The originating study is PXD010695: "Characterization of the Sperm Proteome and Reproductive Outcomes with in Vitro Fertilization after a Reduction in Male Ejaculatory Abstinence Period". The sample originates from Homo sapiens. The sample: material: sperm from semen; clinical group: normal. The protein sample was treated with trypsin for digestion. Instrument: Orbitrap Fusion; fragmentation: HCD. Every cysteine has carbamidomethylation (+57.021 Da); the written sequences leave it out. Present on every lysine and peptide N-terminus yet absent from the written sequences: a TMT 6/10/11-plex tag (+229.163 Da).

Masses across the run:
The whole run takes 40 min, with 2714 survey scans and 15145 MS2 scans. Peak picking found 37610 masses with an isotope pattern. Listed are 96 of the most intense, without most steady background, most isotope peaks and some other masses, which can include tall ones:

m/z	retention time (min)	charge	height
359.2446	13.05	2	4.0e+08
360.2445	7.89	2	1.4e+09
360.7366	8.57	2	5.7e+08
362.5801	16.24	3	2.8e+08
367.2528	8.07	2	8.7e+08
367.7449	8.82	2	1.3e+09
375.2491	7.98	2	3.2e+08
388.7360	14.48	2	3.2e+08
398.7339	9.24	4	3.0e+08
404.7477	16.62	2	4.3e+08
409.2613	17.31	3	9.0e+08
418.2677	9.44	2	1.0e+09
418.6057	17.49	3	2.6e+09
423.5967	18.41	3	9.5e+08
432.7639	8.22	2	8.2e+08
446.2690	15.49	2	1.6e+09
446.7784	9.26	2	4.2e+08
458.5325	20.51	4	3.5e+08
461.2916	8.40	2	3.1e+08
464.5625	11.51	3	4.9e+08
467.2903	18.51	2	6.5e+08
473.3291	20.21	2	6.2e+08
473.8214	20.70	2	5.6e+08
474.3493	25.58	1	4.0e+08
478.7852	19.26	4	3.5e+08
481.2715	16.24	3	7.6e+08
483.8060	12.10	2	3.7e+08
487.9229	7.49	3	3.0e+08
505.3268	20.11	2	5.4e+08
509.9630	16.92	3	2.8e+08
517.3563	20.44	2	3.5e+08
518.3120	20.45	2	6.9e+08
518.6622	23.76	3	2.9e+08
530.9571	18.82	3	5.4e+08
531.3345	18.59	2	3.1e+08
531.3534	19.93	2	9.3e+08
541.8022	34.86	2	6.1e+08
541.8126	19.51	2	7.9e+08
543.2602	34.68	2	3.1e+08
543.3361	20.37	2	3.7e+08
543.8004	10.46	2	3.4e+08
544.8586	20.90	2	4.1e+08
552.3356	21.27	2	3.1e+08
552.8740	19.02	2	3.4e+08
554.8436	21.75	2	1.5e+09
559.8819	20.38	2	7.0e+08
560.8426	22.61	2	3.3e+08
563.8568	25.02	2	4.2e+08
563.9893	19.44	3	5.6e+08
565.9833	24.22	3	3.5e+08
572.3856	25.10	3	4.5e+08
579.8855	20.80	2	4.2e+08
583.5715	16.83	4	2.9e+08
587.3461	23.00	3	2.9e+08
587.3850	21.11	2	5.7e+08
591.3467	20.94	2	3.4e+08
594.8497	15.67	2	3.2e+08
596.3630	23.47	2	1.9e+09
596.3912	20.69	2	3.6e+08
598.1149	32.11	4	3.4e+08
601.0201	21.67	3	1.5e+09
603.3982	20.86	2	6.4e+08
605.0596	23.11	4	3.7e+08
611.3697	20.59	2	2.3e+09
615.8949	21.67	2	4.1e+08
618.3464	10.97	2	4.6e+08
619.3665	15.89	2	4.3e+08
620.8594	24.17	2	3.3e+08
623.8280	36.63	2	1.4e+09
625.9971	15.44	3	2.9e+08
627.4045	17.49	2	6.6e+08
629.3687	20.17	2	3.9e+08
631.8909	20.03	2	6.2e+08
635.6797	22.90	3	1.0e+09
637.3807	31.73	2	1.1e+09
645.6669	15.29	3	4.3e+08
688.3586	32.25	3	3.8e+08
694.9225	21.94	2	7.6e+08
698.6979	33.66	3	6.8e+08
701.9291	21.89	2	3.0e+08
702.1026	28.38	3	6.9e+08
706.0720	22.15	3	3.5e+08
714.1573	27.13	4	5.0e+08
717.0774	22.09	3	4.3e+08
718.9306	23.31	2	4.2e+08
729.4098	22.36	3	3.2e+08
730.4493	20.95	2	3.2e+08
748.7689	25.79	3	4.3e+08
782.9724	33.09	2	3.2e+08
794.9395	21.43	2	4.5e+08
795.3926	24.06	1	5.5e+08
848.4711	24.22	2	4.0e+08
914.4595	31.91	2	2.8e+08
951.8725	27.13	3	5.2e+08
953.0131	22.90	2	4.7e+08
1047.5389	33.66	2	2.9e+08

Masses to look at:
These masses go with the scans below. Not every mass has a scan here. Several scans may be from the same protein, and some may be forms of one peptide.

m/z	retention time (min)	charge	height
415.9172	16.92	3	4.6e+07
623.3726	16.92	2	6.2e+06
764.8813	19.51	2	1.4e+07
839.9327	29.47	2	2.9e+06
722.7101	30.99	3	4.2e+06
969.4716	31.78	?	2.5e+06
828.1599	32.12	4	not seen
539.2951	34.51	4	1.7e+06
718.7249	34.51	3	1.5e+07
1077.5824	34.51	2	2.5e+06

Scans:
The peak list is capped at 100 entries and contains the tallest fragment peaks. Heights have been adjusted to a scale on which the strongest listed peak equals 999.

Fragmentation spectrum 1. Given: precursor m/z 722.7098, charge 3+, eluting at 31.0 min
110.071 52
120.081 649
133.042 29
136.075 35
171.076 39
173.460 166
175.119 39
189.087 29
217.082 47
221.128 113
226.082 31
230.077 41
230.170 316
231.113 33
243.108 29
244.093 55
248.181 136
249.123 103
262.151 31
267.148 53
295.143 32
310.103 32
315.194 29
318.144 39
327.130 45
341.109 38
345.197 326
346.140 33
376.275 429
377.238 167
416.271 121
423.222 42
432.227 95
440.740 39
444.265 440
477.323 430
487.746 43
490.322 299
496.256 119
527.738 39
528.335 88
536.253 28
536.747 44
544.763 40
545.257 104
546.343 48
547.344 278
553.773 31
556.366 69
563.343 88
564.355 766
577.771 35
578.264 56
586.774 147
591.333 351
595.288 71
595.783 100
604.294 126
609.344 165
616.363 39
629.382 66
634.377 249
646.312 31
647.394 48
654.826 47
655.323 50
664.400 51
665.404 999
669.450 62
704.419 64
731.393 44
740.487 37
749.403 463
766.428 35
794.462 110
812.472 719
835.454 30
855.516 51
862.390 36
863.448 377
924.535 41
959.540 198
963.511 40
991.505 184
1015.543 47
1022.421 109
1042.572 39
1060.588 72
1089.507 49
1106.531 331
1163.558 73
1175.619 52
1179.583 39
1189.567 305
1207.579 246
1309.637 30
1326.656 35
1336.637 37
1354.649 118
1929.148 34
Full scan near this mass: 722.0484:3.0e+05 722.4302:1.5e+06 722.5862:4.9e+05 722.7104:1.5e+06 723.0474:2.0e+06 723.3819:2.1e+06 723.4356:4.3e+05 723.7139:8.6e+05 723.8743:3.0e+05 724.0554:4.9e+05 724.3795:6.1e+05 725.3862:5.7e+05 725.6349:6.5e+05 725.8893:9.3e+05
Rank 1: FLGSDNQDTFFTSTK
How sure: 0.99
Source protein: Anoctamin-7 (ANO7, Q6IWH7)
Peak annotations: y1 at 376.275, y2 at 477.323, y3 at 564.355, y4 at 665.404, y5 at 812.472, y6 at 959.540, y7 at 1060.588, y8 at 1175.619, b1 at 377.238, b2 at 490.322, b3 at 547.344, b4 at 634.377, b5 at 749.403, b6 at 863.448, b7 at 991.505, b8 at 1106.531, b9 at 1207.579, b10 at 1354.649, y3-H2O at 546.343, y4-H2O at 647.394, y5-H2O at 794.462, y7-H2O at 1042.572, b4-H2O at 616.363, b5-H2O at 731.393, b8-NH3 at 1089.507, b9-H2O at 1189.567, b10-H2O at 1336.637, a6 at 835.454, a7 at 963.511, a9 at 1179.583, a10 at 1326.656, int TS-H2O at 171.076, int TS at 189.087, int DT at 217.082, int TF-CO at 221.128, int DN at 230.077, int TF-H2O at 231.113, int NQ at 243.108, int QD at 244.093, int TF at 249.123, int FF-CO at 267.148, int FF at 295.143, Imm-F at 120.081, tag ion at 230.170

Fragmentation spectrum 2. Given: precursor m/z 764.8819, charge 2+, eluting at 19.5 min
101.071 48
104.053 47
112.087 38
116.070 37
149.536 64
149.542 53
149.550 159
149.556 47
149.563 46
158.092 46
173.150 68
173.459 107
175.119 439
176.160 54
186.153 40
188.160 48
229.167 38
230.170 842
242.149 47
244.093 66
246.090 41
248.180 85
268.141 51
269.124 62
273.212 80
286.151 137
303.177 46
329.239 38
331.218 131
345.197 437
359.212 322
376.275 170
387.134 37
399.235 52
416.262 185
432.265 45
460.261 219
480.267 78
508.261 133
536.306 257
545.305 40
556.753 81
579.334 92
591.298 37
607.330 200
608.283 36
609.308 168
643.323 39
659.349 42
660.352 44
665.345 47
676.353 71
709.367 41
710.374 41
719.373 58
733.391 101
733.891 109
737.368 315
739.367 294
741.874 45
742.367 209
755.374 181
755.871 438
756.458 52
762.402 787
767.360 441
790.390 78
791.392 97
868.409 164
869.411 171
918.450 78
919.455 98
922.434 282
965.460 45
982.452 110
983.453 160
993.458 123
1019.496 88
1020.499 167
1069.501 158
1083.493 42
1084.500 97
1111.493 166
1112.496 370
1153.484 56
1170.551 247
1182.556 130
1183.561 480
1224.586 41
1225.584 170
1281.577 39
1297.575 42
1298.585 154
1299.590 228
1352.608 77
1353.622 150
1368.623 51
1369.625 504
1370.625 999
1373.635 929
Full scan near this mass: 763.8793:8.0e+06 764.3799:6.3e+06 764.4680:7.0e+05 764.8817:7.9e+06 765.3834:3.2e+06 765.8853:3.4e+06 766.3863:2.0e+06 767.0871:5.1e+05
Rank 1: ETFCPECK
How sure: 0.99
Source protein: E3 ubiquitin-protein ligase TRIM69 (TRIM69, Q86WT6)
Peak annotations: y1 at 376.275, y2 at 536.306, y3 at 665.345, y4 at 762.402, y5 at 922.434, y6 at 1069.501, y7 at 1170.551, b1 at 359.212, b2 at 460.261, b3 at 607.330, b4 at 767.360, b6 at 993.458, b7 at 1153.484, a1 at 331.218, a2 at 432.265, a3 at 579.334, a4 at 739.367, a6 at 965.460, precursor-H2O++ at 755.871, int CPE at 387.134, tag ion at 230.170

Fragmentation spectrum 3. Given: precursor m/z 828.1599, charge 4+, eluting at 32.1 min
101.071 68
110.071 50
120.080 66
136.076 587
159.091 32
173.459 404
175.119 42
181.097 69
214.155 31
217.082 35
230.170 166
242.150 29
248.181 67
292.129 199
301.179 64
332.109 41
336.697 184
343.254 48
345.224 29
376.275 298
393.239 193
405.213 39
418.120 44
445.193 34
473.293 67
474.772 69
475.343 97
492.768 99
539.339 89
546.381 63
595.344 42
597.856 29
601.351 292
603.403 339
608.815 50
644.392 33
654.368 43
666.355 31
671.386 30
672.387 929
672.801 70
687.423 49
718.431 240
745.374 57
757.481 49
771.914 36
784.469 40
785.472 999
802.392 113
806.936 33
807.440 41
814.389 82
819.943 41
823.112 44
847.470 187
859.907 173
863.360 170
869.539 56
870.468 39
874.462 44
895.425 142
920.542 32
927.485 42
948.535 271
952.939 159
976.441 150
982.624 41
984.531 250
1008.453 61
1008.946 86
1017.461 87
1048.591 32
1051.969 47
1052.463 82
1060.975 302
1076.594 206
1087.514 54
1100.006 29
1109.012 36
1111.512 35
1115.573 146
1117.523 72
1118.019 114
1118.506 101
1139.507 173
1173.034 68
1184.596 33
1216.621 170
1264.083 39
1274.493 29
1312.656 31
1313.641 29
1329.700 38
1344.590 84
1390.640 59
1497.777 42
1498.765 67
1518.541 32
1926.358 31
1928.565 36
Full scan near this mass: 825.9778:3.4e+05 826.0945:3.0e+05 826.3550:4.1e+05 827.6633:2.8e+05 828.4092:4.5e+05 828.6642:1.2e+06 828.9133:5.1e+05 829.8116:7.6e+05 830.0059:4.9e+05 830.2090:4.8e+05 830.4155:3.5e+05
Rank 1: ATAQALYQLSEDADNCITMHEN[+0.9840]GAVK
How sure: 0.99
Source protein: Outer dynein arm-docking complex subunit 2 (ODAD2, Q5T2S8)
Peak annotations: y1 at 376.275, y2 at 475.343, y3 at 546.381, y4 at 603.403, y5 at 718.431, y6 at 847.470, y7 at 984.531, y7++ at 492.768, y8 at 1115.573, y9 at 1216.621, y9++ at 608.815, y10 at 1329.700, y11++ at 745.374, y12++ at 802.392, y13++ at 859.907, y14++ at 895.425, y15++ at 952.939, y16++ at 1017.461, y17++ at 1060.975, y18++ at 1117.523, b3 at 473.293, b4 at 601.351, b5 at 672.387, b6 at 785.472, b7 at 948.535, b8 at 1076.594, y16-H2O++ at 1008.453, y16-NH3++ at 1008.946, y17-H2O++ at 1051.969, y17-NH3++ at 1052.463, y18-NH3++ at 1109.012, y19-NH3++ at 1173.034, a5 at 644.392, a6 at 757.481, a7 at 920.542, int QL-CO at 214.155, int SE at 217.082, int QL at 242.150, int YQ at 292.129, int SED at 332.109, int LYQ at 405.213, int LSED at 445.193, Imm-Q at 101.071, Imm-H at 110.071, Imm-Y at 136.076, tag ion at 230.170, y18++ M+1 at 1118.019

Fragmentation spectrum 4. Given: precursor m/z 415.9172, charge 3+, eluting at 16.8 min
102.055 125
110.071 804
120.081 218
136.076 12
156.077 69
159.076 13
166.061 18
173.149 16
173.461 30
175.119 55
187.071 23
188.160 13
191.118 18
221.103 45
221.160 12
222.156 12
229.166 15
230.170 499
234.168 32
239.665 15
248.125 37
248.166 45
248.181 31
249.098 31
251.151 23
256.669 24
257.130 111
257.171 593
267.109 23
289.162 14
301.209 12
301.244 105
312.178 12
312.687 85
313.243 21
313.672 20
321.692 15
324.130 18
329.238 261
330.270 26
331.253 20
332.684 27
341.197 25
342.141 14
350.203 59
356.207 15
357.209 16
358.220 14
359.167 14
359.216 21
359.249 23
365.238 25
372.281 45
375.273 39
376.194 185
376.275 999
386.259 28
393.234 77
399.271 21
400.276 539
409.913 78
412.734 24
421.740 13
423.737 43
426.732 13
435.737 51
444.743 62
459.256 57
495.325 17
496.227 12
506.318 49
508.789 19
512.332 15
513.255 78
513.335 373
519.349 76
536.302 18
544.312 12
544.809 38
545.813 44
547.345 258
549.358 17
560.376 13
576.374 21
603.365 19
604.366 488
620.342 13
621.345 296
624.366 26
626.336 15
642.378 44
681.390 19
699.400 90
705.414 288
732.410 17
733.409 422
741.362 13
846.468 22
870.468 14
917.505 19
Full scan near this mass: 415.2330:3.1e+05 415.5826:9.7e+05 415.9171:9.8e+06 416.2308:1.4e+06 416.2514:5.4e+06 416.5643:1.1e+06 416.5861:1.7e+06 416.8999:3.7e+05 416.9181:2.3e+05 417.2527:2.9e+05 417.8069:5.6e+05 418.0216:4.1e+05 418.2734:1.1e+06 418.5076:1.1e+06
Rank 1: VAFGEHK
How sure: 0.99
Source protein: Outer dynein arm-docking complex subunit 2 (ODAD2, Q5T2S8)
Peak annotations: y1 at 376.275, y2 at 513.335, y2++ at 257.171, y3 at 642.378, y3++ at 321.692, y4 at 699.400, y4++ at 350.203, y5 at 846.468, y5++ at 423.737, y6 at 917.505, y6++ at 459.256, b1 at 329.238, b2 at 400.276, b3 at 547.345, b4 at 604.366, b5 at 733.409, b6 at 870.468, b6++ at 435.737, y1-NH3 at 359.249, y2-H2O at 495.325, y3-H2O at 624.366, y3-H2O++ at 312.687, y4-H2O at 681.390, y4-H2O++ at 341.197, b6-H2O++ at 426.732, a1 at 301.244, a2 at 372.281, a3 at 519.349, a4 at 576.374, a5 at 705.414, precursor-H2O+++ at 409.913, int GE-CO at 159.076, int GE at 187.071, int EH-H2O at 249.098, int EH at 267.109, int GEH at 324.130, Imm-E at 102.055, Imm-H at 110.071, Imm-F at 120.081, tag ion at 230.170
Likely interfering peptide: YIDLHSNR, 3+, precursor 416.23. Ions: y1 at 175.119, y2 at 289.162, y3 at 376.194, b2 at 506.318, y4 at 513.255, b3 at 621.345, y5 at 626.336, y6 at 741.362

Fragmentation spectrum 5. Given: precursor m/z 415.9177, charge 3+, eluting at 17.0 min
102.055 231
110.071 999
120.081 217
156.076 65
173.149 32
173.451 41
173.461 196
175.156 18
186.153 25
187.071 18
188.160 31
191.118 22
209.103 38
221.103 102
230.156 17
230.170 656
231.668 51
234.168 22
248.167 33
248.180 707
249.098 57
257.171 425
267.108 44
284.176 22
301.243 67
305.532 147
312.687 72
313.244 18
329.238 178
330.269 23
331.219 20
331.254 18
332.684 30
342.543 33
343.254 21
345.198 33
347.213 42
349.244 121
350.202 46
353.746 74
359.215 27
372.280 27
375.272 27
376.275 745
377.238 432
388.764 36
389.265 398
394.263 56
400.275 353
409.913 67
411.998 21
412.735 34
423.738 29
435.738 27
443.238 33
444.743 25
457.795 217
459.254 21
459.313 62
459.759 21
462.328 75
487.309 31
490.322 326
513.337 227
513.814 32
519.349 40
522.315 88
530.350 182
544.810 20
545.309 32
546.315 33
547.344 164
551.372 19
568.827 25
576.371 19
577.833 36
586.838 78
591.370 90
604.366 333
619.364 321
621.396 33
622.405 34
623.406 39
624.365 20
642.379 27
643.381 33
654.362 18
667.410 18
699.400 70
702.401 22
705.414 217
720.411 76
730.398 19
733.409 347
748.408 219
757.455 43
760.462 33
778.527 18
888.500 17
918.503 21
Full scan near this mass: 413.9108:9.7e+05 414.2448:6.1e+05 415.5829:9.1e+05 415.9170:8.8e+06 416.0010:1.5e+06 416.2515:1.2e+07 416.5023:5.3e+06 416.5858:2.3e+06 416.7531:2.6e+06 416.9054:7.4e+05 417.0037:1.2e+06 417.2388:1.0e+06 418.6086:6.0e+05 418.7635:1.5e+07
The same precursor as scan 4 and at about the same time. Recurring here: scan 4's y1, y2, y2++, y3, y4, y4++, y5++ and y6++.
Rank 1: VAFGEHK
How sure: 0.99
Source protein: Outer dynein arm-docking complex subunit 2 (ODAD2, Q5T2S8)
Peak annotations: y1 at 376.275, y2 at 513.337, y2++ at 257.171, y3 at 642.379, y4 at 699.400, y4++ at 350.202, y5++ at 423.738, y6++ at 459.254, b1 at 329.238, b2 at 400.275, b3 at 547.344, b4 at 604.366, b5 at 733.409, b6++ at 435.738, y3-H2O at 624.365, y3-H2O++ at 312.687, a1 at 301.243, a2 at 372.280, a3 at 519.349, a4 at 576.371, a5 at 705.414, precursor-H2O+++ at 409.913, int GE at 187.071, int EH-H2O at 249.098, int EH at 267.108, Imm-E at 102.055, Imm-H at 110.071, Imm-F at 120.081, tag ion at 230.170, y6++ M+1 at 459.759

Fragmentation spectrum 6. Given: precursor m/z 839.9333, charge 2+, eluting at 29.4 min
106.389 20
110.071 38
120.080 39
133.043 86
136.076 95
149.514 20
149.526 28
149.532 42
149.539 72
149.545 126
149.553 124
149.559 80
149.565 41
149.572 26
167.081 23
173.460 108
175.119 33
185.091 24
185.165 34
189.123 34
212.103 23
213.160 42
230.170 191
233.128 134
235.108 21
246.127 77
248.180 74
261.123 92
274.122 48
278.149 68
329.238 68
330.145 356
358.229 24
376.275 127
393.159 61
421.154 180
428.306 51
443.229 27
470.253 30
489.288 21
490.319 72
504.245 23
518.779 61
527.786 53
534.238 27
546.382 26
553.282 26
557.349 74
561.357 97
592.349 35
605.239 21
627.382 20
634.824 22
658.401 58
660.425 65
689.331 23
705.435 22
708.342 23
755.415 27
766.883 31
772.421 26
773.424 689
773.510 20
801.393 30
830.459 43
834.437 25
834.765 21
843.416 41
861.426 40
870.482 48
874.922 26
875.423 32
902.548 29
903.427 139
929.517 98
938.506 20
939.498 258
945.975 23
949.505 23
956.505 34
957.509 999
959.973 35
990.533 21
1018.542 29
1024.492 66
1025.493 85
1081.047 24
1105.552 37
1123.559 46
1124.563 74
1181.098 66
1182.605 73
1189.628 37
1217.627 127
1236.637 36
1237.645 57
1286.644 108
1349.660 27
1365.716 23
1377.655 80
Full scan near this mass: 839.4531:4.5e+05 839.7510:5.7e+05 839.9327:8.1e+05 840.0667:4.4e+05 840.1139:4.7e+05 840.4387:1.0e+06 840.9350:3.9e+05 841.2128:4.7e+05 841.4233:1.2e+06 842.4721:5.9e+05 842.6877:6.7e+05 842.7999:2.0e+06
Rank 1: VVETDPSPYCIVA
How sure: 0.99
Source protein: Transitional endoplasmic reticulum ATPase (VCP, P55072)
Peak annotations: y2 at 189.123, b1 at 329.238, b2 at 428.306, b3 at 557.349, b4 at 658.401, b5 at 773.424, b6 at 870.482, b7 at 957.509, b9 at 1217.627, b10 at 1377.655, b5-H2O at 755.415, b7-H2O at 939.498, a7 at 929.517, a9 at 1189.628, a10 at 1349.660, int PYC at 421.154, int PYCI at 534.238, int PSPYC at 605.239, Imm-C(cam) at 133.043, Imm-Y at 136.076, tag ion at 230.170

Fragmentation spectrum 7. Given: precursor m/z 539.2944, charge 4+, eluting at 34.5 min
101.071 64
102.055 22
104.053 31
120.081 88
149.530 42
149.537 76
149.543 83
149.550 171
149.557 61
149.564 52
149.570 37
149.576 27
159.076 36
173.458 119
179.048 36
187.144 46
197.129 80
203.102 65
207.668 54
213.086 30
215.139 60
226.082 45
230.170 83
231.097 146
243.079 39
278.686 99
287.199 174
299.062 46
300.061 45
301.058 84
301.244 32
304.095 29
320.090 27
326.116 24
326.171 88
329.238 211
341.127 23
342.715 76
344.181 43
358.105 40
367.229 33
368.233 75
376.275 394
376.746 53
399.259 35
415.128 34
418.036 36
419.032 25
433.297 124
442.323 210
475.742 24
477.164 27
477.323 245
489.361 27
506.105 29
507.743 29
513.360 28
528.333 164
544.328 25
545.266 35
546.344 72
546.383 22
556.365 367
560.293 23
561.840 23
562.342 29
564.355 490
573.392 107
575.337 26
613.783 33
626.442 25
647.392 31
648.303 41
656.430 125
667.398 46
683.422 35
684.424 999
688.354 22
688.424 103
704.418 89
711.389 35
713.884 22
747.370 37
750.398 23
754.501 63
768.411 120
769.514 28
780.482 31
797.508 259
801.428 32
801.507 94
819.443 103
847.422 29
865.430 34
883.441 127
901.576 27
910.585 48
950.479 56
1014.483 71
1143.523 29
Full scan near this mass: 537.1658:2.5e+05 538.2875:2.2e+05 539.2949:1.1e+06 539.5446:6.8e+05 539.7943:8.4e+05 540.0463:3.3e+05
Rank 1: VINQILTEMDGM[+15.9949]STK
How sure: 0.99
Source protein: Transitional endoplasmic reticulum ATPase (VCP, P55072)
Peak annotations: y1 at 376.275, y2 at 477.323, y3 at 564.355, y4 at 711.389, y5 at 768.411, y6 at 883.441, y7 at 1014.483, y7++ at 507.743, y8 at 1143.523, b1 at 329.238, b2 at 442.323, b3 at 556.365, b4 at 684.424, b5 at 797.508, b6 at 910.585, y3-H2O at 546.344, y4-CH4SO at 647.392, y5-CH4SO at 704.418, y5-H2O at 750.398, y6-CH4SO at 819.443, y6-H2O at 865.430, y7-CH4SO at 950.479, y7-CH4SO++ at 475.742, y9-H2O++ at 613.783, b4-NH3 at 667.398, b5-NH3 at 780.482, a1 at 301.244, a4 at 656.430, a5 at 769.514, int LT-CO at 187.144, int LT-H2O at 197.129, int TE-CO at 203.102, int TE-H2O at 213.086, int LT at 215.139, int TE at 231.097, int MDG at 304.095, int DGM[+15.9949] at 320.090, int LTE-H2O at 326.171, int LTE at 344.181, int TEMD at 477.164, Imm-Q at 101.071, Imm-E at 102.055, Imm-M at 104.053, tag ion at 230.170

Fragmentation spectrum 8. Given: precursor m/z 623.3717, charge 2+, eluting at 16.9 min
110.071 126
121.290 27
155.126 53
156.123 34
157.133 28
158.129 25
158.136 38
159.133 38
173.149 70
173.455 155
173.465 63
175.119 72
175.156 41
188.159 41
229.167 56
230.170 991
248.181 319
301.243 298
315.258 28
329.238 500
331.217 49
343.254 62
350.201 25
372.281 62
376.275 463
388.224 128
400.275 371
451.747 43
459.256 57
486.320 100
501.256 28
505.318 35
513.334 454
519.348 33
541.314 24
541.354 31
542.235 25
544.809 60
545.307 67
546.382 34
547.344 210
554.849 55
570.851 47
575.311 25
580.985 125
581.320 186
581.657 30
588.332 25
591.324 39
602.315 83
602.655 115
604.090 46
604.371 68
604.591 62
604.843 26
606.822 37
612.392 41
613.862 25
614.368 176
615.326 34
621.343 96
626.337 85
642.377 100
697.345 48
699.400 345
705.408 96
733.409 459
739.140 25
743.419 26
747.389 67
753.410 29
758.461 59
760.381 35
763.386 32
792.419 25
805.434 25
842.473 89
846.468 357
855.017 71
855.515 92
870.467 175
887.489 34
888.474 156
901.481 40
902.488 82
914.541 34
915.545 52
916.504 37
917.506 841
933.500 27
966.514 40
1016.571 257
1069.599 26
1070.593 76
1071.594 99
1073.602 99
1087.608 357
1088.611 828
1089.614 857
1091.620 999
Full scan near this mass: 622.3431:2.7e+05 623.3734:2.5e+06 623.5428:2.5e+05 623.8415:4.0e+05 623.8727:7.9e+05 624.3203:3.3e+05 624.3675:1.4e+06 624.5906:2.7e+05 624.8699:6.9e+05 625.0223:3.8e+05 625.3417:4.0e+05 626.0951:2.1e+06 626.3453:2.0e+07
Same neutral mass as scan 4, in a different charge state and at about the same time. Recurring here: scan 4's y1, y2, y3, y4, y4++, y5, y6 and y6++.
Rank 1: VAFGEHK
How sure: 0.99
Source protein: Outer dynein arm-docking complex subunit 2 (ODAD2, Q5T2S8)
Peak annotations: y1 at 376.275, y2 at 513.334, y3 at 642.377, y4 at 699.400, y4++ at 350.201, y5 at 846.468, y6 at 917.506, y6++ at 459.256, b1 at 329.238, b2 at 400.275, b3 at 547.344, b4 at 604.371, b5 at 733.409, b6 at 870.467, a1 at 301.243, a2 at 372.281, a3 at 519.348, a6 at 842.473, precursor-H2O++ at 614.368, Imm-H at 110.071, tag ion at 230.170

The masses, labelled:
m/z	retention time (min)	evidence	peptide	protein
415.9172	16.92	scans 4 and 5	VAFGEHK	ODAD2
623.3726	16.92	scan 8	VAFGEHK	ODAD2
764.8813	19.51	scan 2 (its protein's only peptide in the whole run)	ETFCPECK	TRIM69 (rests on one peptide)
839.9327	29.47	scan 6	VVETDPSPYCIVA	VCP
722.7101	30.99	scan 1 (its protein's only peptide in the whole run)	FLGSDNQDTFFTSTK	ANO7 (rests on one peptide)
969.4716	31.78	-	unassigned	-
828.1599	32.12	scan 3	ATAQALYQLSEDADNCITMHEN[+0.9840]GAVK	ODAD2
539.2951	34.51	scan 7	VINQILTEMDGM[+15.9949]STK	VCP
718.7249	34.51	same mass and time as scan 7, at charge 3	VINQILTEMDGM[+15.9949]STK	VCP
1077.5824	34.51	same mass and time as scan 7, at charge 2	VINQILTEMDGM[+15.9949]STK	VCP

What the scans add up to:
- Scans 3, 4, 5 and 8: 2 peptides of Outer dynein arm-docking complex subunit 2 (ODAD2, Q5T2S8). These scans cover residues 957-963 and 982-1007 of its 1044 residues.
- Scans 6 and 7: 2 peptides of Transitional endoplasmic reticulum ATPase (VCP, P55072). These scans cover residues 165-177 and 600-614 of its 806 residues.